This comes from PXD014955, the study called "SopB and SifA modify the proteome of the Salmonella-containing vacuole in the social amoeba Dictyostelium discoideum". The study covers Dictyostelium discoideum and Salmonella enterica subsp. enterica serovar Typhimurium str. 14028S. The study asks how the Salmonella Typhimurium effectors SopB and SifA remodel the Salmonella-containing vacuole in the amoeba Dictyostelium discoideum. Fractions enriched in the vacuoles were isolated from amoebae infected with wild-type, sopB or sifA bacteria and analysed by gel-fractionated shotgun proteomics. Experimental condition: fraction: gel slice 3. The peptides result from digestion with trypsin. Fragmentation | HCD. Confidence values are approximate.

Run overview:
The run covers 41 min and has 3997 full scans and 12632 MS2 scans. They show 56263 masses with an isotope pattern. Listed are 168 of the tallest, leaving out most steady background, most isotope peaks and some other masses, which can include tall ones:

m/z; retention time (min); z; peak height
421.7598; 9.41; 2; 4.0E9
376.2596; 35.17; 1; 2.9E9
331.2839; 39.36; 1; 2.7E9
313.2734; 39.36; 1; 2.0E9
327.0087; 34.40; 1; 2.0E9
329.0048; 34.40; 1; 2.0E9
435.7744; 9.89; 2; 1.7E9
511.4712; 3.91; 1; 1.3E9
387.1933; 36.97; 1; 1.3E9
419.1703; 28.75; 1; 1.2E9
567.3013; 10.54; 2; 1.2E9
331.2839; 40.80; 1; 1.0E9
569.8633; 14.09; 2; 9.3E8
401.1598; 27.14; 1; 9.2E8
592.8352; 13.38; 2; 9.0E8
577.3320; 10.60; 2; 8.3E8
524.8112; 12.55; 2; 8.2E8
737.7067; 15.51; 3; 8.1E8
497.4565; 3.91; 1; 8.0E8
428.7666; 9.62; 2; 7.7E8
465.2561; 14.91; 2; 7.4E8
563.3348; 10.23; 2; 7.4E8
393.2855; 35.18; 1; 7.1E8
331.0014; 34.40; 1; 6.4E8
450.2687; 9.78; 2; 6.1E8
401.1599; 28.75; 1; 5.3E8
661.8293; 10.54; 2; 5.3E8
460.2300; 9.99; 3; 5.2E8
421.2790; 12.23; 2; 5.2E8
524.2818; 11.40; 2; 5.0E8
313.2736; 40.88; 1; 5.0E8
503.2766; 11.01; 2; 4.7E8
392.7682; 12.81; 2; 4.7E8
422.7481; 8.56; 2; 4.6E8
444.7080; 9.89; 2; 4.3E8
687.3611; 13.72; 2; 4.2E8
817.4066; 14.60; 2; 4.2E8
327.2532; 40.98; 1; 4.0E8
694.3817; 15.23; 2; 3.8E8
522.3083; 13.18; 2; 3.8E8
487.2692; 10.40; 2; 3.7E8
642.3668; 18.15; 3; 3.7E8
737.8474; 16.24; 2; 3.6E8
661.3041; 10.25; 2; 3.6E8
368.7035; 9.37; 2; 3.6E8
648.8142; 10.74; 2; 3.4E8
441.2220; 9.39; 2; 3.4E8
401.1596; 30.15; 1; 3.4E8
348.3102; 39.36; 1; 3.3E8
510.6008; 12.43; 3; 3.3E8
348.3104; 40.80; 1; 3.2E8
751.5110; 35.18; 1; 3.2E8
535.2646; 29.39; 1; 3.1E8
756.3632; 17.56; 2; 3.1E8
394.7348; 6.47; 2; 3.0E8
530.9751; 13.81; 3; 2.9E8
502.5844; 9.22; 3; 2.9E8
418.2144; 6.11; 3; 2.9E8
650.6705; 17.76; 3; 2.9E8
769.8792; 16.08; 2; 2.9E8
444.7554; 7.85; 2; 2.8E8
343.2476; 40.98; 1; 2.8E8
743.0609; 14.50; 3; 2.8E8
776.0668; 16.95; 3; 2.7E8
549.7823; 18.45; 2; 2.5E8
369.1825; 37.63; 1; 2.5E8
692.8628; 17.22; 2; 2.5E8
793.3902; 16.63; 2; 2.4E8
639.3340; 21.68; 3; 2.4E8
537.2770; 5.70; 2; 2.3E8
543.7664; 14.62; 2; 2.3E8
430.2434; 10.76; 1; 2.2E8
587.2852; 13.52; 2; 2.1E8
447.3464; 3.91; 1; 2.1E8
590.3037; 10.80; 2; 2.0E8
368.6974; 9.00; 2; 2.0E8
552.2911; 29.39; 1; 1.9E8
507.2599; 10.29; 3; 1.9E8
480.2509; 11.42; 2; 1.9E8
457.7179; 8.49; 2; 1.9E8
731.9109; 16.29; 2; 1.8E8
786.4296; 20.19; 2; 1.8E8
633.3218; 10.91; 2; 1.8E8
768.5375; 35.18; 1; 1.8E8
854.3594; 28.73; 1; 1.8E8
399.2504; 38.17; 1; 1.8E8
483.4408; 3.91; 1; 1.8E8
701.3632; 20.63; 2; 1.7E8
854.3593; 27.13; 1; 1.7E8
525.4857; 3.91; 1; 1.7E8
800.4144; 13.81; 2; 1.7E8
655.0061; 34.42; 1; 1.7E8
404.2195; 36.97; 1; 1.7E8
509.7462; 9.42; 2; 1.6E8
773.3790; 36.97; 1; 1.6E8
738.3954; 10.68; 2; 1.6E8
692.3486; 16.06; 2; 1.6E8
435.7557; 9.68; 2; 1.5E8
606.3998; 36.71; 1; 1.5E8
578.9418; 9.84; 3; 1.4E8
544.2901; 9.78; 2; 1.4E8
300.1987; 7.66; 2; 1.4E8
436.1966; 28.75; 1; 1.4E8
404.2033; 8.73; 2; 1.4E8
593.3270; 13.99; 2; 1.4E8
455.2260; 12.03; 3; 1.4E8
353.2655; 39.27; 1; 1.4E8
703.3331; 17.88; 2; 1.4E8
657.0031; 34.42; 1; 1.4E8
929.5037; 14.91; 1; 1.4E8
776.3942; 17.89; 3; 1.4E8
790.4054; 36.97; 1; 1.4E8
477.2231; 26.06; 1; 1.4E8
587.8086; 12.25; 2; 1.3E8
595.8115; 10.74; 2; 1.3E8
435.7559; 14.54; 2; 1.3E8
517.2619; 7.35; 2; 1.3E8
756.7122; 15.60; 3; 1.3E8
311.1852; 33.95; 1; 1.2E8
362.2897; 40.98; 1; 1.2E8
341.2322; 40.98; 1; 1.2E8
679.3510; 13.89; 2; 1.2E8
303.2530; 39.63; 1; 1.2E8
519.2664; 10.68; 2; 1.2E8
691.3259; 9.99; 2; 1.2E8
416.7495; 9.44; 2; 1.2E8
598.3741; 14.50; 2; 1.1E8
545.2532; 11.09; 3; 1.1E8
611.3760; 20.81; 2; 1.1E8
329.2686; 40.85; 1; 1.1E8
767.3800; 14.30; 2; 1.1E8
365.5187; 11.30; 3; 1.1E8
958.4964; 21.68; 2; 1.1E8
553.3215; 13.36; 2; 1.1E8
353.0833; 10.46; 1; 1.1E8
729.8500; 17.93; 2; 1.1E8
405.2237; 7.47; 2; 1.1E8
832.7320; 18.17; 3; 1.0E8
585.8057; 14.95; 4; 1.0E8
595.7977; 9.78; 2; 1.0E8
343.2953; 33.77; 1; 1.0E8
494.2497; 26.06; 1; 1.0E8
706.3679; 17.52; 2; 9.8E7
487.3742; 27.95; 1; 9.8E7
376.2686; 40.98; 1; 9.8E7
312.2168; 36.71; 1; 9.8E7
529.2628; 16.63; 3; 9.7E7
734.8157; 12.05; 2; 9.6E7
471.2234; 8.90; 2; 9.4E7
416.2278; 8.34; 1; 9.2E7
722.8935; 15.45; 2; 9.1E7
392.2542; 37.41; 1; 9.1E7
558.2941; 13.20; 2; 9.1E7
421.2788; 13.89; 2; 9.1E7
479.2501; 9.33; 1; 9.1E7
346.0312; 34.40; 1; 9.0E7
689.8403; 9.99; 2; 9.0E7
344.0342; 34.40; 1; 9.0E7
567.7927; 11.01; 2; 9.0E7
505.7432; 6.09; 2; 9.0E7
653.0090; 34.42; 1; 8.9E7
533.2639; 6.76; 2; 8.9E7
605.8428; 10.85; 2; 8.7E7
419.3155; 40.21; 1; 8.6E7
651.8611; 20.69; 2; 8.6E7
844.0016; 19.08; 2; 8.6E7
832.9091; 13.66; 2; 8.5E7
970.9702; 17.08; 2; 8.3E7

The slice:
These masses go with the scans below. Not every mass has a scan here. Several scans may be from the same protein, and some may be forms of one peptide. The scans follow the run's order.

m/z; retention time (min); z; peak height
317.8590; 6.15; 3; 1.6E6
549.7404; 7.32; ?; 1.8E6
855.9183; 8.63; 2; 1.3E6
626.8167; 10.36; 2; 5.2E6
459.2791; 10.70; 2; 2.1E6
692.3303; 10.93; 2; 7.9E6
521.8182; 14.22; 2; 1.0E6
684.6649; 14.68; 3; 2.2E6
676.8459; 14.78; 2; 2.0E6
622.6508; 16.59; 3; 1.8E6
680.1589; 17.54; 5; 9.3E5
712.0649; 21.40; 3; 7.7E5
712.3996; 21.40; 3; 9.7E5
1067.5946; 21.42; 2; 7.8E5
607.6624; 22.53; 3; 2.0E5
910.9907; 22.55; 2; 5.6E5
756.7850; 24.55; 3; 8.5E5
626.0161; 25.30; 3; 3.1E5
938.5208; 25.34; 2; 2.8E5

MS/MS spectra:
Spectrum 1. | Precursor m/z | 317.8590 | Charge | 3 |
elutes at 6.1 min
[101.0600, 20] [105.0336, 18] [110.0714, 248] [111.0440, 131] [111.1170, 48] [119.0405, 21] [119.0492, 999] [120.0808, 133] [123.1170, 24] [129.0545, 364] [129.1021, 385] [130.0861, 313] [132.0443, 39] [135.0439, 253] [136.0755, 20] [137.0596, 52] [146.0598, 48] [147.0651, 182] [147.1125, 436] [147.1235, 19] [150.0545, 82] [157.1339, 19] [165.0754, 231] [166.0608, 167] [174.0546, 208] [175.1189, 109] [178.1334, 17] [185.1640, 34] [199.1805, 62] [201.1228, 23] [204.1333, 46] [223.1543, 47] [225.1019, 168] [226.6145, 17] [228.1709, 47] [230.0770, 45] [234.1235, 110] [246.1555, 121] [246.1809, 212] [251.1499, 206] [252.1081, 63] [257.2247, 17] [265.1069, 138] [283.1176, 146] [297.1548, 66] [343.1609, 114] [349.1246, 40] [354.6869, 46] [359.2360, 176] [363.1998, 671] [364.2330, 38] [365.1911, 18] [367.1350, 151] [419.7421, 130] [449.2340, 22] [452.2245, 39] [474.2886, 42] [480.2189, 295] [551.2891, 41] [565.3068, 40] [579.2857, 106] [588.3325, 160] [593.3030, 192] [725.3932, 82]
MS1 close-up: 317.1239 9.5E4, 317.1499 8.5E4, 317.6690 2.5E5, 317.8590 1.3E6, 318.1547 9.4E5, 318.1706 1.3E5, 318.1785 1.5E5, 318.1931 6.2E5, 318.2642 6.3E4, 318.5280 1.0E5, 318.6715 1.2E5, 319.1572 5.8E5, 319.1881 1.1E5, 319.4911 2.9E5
Best candidate: LIHNDIVK
Assignment confidence: 99%
Annotated peaks: 363.1998 -> y6++, 147.1125 -> y1, 129.1021 -> y1-H2O, 130.0861 -> y1-NH3, 480.2189 -> internal IHND, 110.0714 -> H immonium, 246.1809 -> y2, 593.3030 -> b5, 588.3325 -> y5, 367.1350 -> internal HND, 419.7421 -> y7++, 343.1609 -> internal NDI, 725.3932 -> y6, 297.1548 -> b5++, 199.1805 -> a2, 228.1709 -> y2-H2O, 354.6869 -> y6-NH3++, 474.2886 -> y4, 565.3068 -> a5, 364.2330 -> b3, 365.1911 -> internal IHN

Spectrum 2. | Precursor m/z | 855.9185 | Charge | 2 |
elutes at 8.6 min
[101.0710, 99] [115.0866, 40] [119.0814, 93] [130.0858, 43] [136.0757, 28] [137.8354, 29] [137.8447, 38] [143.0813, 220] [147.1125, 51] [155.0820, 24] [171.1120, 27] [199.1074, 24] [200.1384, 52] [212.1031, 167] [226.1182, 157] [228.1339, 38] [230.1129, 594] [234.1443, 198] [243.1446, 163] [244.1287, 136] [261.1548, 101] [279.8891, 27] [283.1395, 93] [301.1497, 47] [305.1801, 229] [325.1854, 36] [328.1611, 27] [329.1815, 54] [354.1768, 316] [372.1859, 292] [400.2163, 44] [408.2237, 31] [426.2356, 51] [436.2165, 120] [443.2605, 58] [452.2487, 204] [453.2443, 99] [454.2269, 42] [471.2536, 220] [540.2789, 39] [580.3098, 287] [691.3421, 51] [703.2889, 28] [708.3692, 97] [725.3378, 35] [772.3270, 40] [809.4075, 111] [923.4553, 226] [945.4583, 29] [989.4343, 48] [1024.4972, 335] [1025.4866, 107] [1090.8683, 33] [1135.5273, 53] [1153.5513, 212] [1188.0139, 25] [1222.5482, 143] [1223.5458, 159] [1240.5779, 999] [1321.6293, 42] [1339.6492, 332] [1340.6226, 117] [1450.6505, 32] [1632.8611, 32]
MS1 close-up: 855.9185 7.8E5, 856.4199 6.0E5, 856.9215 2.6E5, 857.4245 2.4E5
Best candidate: AATQVSETNTQGAFASK
Assignment confidence: 99%
Annotated peaks: 1240.5779 -> y12, 230.1129 -> internal TQ, 1024.4972 -> y10, 1339.6492 -> y13, 354.1768 -> b4-H2O, 372.1859 -> b4, 580.3098 -> y6, 305.1801 -> y3, 923.4553 -> y9, 143.0813 -> b2, 471.2536 -> b5, 1153.5513 -> y11, 452.2487 -> y4, 234.1443 -> y2, 212.1031 -> internal TQ-H2O, 1223.5458 -> y12-NH3, 226.1182 -> b3-H2O, 1222.5482 -> y12-H2O, 244.1287 -> b3, 809.4075 -> y8, 101.0710 -> Q immonium, 453.2443 -> b5-H2O, 708.3692 -> y7, 283.1395 -> internal ATQ-H2O, 443.2605 -> a5, 329.1815 -> internal TQV, 1135.5273 -> y11-H2O, 200.1384 -> internal QV-CO, 691.3421 -> y7-NH3, 147.1125 -> y1, 301.1497 -> internal ATQ, 400.2163 -> internal ATQV, 130.0858 -> y1-NH3, 1321.6293 -> y13-H2O, 454.2269 -> b5-NH3, 115.0866 -> a2, 540.2789 -> b6-H2O, 228.1339 -> internal QV, 725.3378 -> y14-H2O++

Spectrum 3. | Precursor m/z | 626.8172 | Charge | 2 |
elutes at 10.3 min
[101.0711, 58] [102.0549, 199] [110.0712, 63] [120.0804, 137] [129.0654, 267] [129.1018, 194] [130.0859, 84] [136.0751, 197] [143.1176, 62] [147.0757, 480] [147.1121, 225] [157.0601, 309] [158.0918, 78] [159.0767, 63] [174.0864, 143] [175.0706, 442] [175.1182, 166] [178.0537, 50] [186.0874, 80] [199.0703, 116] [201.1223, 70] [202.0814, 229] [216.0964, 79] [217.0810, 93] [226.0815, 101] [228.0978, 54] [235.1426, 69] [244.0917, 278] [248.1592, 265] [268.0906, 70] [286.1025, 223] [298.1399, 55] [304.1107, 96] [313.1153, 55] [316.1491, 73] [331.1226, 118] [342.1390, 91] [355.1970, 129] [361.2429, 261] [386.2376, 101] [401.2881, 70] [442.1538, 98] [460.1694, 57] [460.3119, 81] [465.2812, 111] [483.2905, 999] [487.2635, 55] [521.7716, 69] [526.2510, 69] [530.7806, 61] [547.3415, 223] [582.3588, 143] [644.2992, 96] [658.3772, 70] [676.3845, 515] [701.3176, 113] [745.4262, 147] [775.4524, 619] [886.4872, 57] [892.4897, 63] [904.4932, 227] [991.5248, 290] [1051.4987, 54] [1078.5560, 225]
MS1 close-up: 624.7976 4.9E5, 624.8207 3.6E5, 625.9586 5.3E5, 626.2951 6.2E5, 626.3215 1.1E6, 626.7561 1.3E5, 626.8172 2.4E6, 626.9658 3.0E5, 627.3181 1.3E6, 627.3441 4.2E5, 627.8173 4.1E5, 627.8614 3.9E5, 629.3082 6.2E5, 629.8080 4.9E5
Best candidate: SSSSEVESVLTK
Assignment confidence: 99%
Annotated peaks: 775.4524 -> y7, 676.3845 -> y6, 147.0757 -> a2, 175.0706 -> b2, 157.0601 -> b2-H2O, 991.5248 -> y9, 244.0917 -> b3-H2O, 248.1592 -> y2, 361.2429 -> y3, 904.4932 -> y8, 147.1121 -> y1, 1078.5560 -> y10, 547.3415 -> y5, 286.1025 -> internal SSE-H2O, 102.0549 -> E immonium, 129.1018 -> y1-H2O, 331.1226 -> b4-H2O, 199.0703 -> internal SE-H2O, 304.1107 -> internal SSE, 217.0810 -> internal SE, 130.0859 -> y1-NH3, 460.3119 -> y4, 316.1491 -> internal SEV, 658.3772 -> y6-H2O, 530.7806 -> y10-H2O++, 460.1694 -> b5-H2O, 886.4872 -> y8-H2O, 487.2635 -> y9-H2O++, 298.1399 -> internal SEV-H2O

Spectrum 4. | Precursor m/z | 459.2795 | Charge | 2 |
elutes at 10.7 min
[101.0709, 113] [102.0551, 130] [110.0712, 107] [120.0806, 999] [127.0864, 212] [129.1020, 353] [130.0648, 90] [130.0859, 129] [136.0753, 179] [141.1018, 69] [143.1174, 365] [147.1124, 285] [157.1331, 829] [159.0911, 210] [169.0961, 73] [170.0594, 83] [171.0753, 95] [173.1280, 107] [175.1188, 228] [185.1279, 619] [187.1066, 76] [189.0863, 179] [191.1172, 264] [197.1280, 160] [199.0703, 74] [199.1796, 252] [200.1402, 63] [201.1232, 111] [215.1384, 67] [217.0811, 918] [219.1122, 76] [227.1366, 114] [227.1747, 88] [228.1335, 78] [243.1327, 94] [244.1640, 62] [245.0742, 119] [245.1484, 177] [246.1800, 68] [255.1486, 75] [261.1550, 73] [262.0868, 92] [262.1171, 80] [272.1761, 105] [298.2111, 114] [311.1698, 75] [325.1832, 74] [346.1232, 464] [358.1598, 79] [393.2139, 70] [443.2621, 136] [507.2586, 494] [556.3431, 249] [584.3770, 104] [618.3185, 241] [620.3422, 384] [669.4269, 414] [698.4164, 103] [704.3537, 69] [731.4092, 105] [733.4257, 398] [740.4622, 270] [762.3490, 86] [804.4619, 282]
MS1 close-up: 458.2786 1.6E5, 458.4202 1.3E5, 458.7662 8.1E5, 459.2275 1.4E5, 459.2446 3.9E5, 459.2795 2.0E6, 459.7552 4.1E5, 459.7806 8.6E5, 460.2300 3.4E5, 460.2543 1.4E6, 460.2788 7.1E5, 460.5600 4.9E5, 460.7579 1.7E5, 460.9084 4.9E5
Best candidate: LALINM(ox)VK
Assignment confidence: 99%
Annotated peaks: 157.1331 -> a2, 185.1279 -> b2, 507.2586 -> y4, 669.4269 -> y6-CH4SO, 733.4257 -> y6, 620.3422 -> y5, 129.1020 -> y1-H2O, 147.1124 -> y1, 804.4619 -> y7, 740.4622 -> y7-CH4SO, 556.3431 -> y5-CH4SO, 443.2621 -> y4-CH4SO, 130.0859 -> y1-NH3, 298.2111 -> b3, 393.2139 -> y3, 246.1800 -> y2

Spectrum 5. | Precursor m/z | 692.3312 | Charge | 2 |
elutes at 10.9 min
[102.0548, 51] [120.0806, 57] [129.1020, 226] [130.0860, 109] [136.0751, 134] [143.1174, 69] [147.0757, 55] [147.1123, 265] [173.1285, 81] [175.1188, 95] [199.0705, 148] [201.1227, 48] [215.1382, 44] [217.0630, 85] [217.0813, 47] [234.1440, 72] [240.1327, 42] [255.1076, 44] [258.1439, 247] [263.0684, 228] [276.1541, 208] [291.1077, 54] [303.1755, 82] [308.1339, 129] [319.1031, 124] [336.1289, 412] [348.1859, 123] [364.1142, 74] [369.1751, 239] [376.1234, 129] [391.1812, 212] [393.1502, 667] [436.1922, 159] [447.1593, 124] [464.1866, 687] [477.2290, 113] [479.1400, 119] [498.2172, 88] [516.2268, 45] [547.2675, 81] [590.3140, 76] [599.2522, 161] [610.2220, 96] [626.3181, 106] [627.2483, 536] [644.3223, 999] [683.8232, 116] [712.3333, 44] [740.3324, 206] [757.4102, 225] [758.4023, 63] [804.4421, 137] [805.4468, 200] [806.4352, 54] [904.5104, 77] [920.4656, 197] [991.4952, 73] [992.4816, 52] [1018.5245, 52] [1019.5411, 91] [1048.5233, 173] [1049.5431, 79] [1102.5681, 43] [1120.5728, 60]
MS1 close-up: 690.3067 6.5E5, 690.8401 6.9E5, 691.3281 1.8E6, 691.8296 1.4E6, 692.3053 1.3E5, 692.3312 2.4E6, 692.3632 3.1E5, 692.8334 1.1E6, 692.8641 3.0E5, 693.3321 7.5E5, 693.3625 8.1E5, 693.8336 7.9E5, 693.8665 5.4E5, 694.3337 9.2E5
Best candidate: M(ox)DTDVLTIENSK selected as M+2
Assignment confidence: 99%
Annotated peaks: 147.1123 -> y1, 263.0684 -> b2, 129.1020 -> y1-H2O, 805.4468 -> y7 13C, 199.0705 -> b2-CH4SO, 804.4421 -> y7, 348.1859 -> y3, 479.1400 -> b4, 477.2290 -> y4, 130.0860 -> y1-NH3, 590.3140 -> y5, 364.1142 -> b3, 234.1440 -> y2, 1018.5245 -> y9, 102.0548 -> E immonium, 1102.5681 -> y10-NH3

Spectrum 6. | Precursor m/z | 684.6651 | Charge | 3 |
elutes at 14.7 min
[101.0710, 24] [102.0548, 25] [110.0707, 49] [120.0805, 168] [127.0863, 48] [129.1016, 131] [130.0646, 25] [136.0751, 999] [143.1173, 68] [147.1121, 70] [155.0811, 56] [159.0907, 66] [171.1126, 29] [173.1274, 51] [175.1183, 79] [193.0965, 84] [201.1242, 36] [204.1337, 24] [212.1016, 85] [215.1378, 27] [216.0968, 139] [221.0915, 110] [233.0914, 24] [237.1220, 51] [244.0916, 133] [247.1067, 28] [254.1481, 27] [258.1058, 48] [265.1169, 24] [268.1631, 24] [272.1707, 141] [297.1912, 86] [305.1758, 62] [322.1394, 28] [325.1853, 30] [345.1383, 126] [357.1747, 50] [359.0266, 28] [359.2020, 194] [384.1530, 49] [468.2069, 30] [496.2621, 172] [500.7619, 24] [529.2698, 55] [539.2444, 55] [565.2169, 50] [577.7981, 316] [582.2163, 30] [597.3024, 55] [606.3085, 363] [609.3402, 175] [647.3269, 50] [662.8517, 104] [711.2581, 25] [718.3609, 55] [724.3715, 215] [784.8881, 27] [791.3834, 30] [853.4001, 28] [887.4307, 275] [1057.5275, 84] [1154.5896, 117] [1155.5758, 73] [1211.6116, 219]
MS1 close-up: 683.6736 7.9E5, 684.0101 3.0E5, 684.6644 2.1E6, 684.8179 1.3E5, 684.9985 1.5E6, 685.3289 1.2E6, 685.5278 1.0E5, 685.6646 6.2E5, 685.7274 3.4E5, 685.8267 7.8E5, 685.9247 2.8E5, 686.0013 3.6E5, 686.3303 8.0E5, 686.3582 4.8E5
Best candidate: YGYTNEIGPGLYDIHSPR
Assignment confidence: 99%
Annotated peaks: 136.0751 -> Y immonium, 606.3085 -> y11++, 577.7981 -> y10++, 887.4307 -> y7, 1211.6116 -> y11, 724.3715 -> y6, 359.2020 -> y3, 609.3402 -> y5, 496.2621 -> y4, 272.1707 -> y2, 216.0968 -> internal TN, 244.0916 -> internal NE, 345.1383 -> internal TNE, 1154.5896 -> y10, 221.0915 -> b2, 662.8517 -> y12++, 212.1016 -> internal GPG, 193.0965 -> a2, 175.1183 -> y1, 143.1173 -> internal IG-CO, 305.1758 -> y5++, 155.0811 -> internal GP, 597.3024 -> y11-H2O++, 529.2698 -> y9++, 718.3609 -> y13-H2O++, 237.1220 -> internal YT-CO, 357.1747 -> internal NEI, 110.0707 -> H immonium, 384.1530 -> b3, 127.0863 -> internal GP-CO, 325.1853 -> internal IGPG, 582.2163 -> b5-NH3, 171.1126 -> internal IG, 322.1394 -> internal GYT, 247.1067 -> internal YT-H2O, 711.2581 -> b6-NH3, 102.0548 -> E immonium, 268.1631 -> internal IGP, 265.1169 -> internal YT, 500.7619 -> y8++

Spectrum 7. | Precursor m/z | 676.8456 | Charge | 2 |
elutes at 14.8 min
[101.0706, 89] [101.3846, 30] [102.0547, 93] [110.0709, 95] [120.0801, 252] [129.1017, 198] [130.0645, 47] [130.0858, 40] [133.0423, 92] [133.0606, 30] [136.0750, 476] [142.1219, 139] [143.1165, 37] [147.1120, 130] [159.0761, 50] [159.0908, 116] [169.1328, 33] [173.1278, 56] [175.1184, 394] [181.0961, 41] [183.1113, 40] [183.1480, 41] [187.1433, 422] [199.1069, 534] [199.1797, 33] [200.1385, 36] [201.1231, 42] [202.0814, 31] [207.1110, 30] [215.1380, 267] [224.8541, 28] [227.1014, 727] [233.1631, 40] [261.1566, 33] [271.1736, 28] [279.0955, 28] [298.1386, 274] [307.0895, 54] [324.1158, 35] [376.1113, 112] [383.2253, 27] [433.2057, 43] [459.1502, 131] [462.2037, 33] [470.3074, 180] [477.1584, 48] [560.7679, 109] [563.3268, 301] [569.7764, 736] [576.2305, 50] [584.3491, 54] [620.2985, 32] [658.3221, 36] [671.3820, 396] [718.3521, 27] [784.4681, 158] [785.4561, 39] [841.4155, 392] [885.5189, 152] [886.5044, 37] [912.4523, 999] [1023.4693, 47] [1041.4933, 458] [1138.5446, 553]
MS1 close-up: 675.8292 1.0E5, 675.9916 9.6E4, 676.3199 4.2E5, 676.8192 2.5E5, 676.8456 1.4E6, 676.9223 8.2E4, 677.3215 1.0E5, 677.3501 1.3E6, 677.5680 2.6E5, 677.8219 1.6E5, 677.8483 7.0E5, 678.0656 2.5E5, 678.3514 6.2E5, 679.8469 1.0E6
Best candidate: ITPEAYDQFIR
Assignment confidence: 99%
Annotated peaks: 912.4523 -> y7, 569.7764 -> y9++, 227.1014 -> internal PE, 1138.5446 -> y9, 199.1069 -> internal TP, 136.0750 -> Y immonium, 1041.4933 -> y8, 187.1433 -> a2, 175.1184 -> y1, 841.4155 -> y6, 563.3268 -> y4, 298.1386 -> internal PEA, 215.1380 -> b2, 120.0801 -> F immonium, 560.7679 -> y9-H2O++, 102.0547 -> E immonium, 101.0706 -> Q immonium, 576.2305 -> internal PEAYD, 181.0961 -> internal TP-H2O, 233.1631 -> internal FI-CO, 261.1566 -> internal FI, 620.2985 -> y10++, 279.0955 -> internal YD, 271.1736 -> y2-NH3

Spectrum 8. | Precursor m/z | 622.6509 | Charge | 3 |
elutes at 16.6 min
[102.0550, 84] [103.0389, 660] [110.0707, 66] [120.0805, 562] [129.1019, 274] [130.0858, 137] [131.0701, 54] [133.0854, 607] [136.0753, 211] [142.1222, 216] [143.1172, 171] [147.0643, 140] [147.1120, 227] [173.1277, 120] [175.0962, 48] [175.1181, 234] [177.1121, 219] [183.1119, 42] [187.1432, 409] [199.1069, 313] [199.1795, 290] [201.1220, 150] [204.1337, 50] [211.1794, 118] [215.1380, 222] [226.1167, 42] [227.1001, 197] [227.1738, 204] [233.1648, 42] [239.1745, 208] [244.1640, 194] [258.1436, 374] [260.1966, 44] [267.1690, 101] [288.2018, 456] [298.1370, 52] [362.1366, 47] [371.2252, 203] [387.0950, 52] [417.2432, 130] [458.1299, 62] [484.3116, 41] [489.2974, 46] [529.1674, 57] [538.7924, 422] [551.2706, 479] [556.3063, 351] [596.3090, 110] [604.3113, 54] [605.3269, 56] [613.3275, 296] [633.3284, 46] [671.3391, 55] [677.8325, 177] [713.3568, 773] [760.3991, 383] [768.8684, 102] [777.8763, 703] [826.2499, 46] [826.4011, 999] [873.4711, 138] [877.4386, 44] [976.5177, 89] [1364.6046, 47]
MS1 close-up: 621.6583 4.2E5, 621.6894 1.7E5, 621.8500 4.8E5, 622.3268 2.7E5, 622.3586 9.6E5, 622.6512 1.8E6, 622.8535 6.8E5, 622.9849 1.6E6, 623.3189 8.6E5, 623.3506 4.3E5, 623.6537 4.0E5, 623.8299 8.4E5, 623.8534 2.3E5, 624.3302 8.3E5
Against scan 7, the neutral mass is about 513.25 Da heavier. Shared peaks include that scan's b2 and y1. Shifted by that mass, divided by the ion's charge: scan 7's y9++ to 826.4011 (y13++ here).
Best candidate: ITPEAYDQFIRDEIR
Assignment confidence: 99%
Annotated peaks: 826.4011 -> y13++, 713.3568 -> y11++, 777.8763 -> y12++, 120.0805 -> F immonium, 551.2706 -> y13+++, 288.2018 -> y2, 538.7924 -> y8++, 187.1432 -> a2, 199.1069 -> internal TP, 175.1181 -> y1, 215.1380 -> b2, 136.0753 -> Y immonium, 227.1001 -> internal PE, 677.8325 -> y10++, 417.2432 -> y3, 596.3090 -> y9++, 768.8684 -> y12-H2O++, 102.0550 -> E immonium, 671.3391 -> y5-NH3, 298.1370 -> internal PEA

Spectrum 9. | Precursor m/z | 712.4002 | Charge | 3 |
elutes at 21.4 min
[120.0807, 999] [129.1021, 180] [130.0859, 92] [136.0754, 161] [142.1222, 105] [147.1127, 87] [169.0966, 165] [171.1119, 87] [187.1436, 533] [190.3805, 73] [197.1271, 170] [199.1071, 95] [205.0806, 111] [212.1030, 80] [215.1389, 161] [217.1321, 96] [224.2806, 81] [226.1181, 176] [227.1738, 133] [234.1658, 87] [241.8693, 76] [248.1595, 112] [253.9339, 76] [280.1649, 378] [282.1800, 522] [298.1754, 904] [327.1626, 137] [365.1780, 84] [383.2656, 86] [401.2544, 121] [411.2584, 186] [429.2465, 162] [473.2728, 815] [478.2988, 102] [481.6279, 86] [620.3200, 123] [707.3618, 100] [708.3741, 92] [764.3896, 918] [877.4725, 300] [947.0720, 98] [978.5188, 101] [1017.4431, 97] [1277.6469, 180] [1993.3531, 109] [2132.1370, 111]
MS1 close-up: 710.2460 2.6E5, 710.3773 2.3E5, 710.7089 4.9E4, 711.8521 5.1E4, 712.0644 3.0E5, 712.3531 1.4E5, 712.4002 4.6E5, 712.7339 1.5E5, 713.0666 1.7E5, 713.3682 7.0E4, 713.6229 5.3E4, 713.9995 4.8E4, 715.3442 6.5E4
Best candidate: LTTLPALFPTTTIGSFPQTK selected as M+1
Assignment confidence: 90%
Annotated peaks: 120.0807 -> F immonium, 764.3896 -> y7, 298.1754 -> b3-H2O, 473.2728 -> y4, 187.1436 -> a2, 282.1800 -> internal LPA, 877.4725 -> y8, 411.2584 -> b4-H2O, 129.1021 -> y1-H2O, 226.1181 -> internal PQ, 197.1271 -> b2-H2O, 169.0966 -> internal PA, 429.2465 -> internal PALF, 215.1389 -> b2, 327.1626 -> internal PQT, 248.1595 -> y2, 978.5188 -> y9, 707.3618 -> y6, 199.1071 -> internal PT, 130.0859 -> y1-NH3, 147.1127 -> y1, 171.1119 -> internal IG

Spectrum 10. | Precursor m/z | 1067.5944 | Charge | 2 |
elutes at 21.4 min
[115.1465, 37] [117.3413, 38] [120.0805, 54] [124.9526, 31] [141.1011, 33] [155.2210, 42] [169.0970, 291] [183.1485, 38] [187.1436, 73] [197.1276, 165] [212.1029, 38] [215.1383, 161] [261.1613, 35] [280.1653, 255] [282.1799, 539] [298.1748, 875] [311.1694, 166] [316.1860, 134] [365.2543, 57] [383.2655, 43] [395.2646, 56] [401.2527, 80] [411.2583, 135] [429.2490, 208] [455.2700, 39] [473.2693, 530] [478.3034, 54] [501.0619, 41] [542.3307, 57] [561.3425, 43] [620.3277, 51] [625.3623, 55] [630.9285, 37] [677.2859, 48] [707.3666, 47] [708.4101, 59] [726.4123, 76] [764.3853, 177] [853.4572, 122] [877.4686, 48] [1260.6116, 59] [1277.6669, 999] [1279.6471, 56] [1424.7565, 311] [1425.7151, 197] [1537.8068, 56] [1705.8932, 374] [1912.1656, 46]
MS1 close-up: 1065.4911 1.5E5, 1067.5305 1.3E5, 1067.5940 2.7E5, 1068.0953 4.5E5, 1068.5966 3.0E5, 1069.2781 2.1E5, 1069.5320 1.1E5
Best candidate: LTTLPALFPTTTIGSFPQTK
Assignment confidence: 99%
Annotated peaks: 1277.6669 -> y12, 298.1748 -> b3-H2O, 282.1799 -> internal LPA, 473.2693 -> y4, 1705.8932 -> y16, 1424.7565 -> y13, 169.0970 -> internal PA, 429.2490 -> internal PALF, 764.3853 -> y7, 197.1276 -> b2-H2O, 215.1383 -> b2, 411.2583 -> b4-H2O, 316.1860 -> b3, 853.4572 -> y16++, 187.1436 -> a2, 395.2646 -> internal LPAL, 1537.8068 -> y14, 120.0805 -> F immonium, 620.3277 -> y5, 877.4686 -> y8, 707.3666 -> y6, 141.1011 -> internal PA-CO

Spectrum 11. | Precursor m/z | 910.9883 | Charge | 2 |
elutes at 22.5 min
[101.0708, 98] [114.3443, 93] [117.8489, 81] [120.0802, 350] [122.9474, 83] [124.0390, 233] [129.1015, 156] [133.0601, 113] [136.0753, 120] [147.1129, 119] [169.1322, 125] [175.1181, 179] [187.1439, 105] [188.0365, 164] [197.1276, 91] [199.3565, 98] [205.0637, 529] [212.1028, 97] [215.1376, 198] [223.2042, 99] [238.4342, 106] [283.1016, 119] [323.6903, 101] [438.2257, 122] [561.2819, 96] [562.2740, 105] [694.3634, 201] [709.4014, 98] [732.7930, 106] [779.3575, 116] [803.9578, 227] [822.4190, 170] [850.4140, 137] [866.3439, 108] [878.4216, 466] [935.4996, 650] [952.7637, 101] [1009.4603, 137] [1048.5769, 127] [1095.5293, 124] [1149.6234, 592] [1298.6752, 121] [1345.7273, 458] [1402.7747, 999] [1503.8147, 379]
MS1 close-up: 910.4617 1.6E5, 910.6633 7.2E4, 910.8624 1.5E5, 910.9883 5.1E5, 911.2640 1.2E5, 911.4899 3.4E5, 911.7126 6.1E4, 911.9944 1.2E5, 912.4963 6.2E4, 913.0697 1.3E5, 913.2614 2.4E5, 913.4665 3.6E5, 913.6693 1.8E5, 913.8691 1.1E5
Best candidate: GM(ox)LTGPVTILQWSFVR
Assignment confidence: 99%
Annotated peaks: 1402.7747 -> y12, 935.4996 -> y7, 1149.6234 -> y9, 205.0637 -> b2, 1345.7273 -> y11, 1503.8147 -> y13, 120.0802 -> F immonium, 694.3634 -> y5, 215.1376 -> internal LT, 175.1181 -> y1, 822.4190 -> y6, 1048.5769 -> y8, 169.1322 -> internal PV-CO, 187.1439 -> internal LT-CO, 101.0708 -> Q immonium, 197.1276 -> internal PV

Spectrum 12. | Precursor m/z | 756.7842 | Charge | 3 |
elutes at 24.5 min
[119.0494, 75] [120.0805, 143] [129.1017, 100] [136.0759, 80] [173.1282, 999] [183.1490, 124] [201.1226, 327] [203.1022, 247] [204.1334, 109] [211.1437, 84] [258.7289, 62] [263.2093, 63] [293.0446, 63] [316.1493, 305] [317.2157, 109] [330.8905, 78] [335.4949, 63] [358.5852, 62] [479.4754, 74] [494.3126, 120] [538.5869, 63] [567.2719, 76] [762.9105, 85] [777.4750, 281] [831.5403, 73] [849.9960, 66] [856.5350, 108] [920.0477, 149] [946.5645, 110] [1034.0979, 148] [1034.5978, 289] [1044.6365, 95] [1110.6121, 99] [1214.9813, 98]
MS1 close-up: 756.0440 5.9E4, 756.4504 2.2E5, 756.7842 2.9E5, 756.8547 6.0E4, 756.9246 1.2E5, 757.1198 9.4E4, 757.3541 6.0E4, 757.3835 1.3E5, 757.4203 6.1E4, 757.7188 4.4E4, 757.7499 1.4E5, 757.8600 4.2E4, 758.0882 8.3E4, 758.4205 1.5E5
Best candidate: SIDIETRPVVLGPISFLLLGK selected as M+1
Assignment confidence: 90%
Annotated peaks: 173.1282 -> a2, 201.1226 -> b2, 316.1493 -> b3, 1034.5978 -> y19++ 13C, 777.4750 -> y7, 920.0477 -> y17++, 1034.0979 -> y19++, 120.0805 -> F immonium, 183.1490 -> internal PI-CO, 494.3126 -> y9++, 204.1334 -> y2, 317.2157 -> y3, 129.1017 -> y1-H2O, 1110.6121 -> b10, 1044.6365 -> y10, 211.1437 -> internal PI

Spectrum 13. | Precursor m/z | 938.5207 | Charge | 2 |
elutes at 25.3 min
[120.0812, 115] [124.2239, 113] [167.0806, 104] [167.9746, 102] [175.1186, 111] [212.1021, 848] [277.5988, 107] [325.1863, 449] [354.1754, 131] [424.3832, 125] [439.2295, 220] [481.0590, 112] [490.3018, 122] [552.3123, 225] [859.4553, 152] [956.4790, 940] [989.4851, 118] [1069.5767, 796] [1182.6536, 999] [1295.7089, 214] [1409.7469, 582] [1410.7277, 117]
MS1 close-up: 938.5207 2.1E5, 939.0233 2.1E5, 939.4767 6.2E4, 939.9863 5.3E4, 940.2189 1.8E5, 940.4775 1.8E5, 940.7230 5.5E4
Best candidate: AAPNINILIATYFGEIR
Assignment confidence: 90%
Annotated peaks: 1182.6536 -> y10, 956.4790 -> y8, 212.1021 -> internal PN, 1069.5767 -> y9, 325.1863 -> internal PNI, 552.3123 -> internal PNINI, 439.2295 -> internal PNIN, 354.1754 -> b4, 120.0812 -> F immonium, 175.1186 -> y1

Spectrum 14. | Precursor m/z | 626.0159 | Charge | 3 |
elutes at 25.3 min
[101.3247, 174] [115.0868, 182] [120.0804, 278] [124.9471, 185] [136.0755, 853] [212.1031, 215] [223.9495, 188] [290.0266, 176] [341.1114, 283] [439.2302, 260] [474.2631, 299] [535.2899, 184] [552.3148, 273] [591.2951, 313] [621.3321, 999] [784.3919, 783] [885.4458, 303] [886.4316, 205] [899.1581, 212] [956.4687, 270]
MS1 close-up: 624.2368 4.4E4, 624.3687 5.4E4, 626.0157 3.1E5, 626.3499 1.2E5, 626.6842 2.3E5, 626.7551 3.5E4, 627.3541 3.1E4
Best candidate: AAPNINILIATYFGEIR
Assignment confidence: 90%
Annotated peaks: 621.3321 -> y5, 136.0755 -> Y immonium, 784.3919 -> y6, 885.4458 -> y7, 474.2631 -> y4, 120.0804 -> F immonium, 956.4687 -> y8, 439.2302 -> internal PNIN, 212.1031 -> internal PN, 535.2899 -> y9++, 115.0868 -> a2

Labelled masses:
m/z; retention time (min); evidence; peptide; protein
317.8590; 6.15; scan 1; LIHNDIVK; metE
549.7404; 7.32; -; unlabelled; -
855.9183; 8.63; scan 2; AATQVSETNTQGAFASK; metE
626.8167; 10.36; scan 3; SSSSEVESVLTK; metE
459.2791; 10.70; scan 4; LALINM(ox)VK; metE
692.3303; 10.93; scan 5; M(ox)DTDVLTIENSK selected as M+2; metE
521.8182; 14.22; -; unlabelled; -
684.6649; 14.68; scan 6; YGYTNEIGPGLYDIHSPR; metE
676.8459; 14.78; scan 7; ITPEAYDQFIR; metE
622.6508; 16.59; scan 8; ITPEAYDQFIRDEIR; metE
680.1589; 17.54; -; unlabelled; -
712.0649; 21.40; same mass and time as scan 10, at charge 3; LTTLPALFPTTTIGSFPQTK; metE
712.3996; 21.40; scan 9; LTTLPALFPTTTIGSFPQTK selected as M+1; metE
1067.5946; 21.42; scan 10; LTTLPALFPTTTIGSFPQTK; metE
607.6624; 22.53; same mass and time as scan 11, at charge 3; GM(ox)LTGPVTILQWSFVR; metE
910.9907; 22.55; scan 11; GM(ox)LTGPVTILQWSFVR; metE
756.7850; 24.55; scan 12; SIDIETRPVVLGPISFLLLGK selected as M+1; metE
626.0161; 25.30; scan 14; AAPNINILIATYFGEIR; metE
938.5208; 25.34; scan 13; AAPNINILIATYFGEIR; metE

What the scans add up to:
- Scans 1, 2, 3, 4, 5, 6, 7, 8, 9, 10, 11, 12, 13 and 14: 12 peptides of 5-methyltetrahydropteroyltriglutamate--homocysteine methyltransferase (metE, Q54X49). These scans cover residues 113-129, 184-204, 275-291, 312-323, 451-458, 486-505, 519-533, 617-632, 724-735, 747-764 and 805-812 of its 825 residues.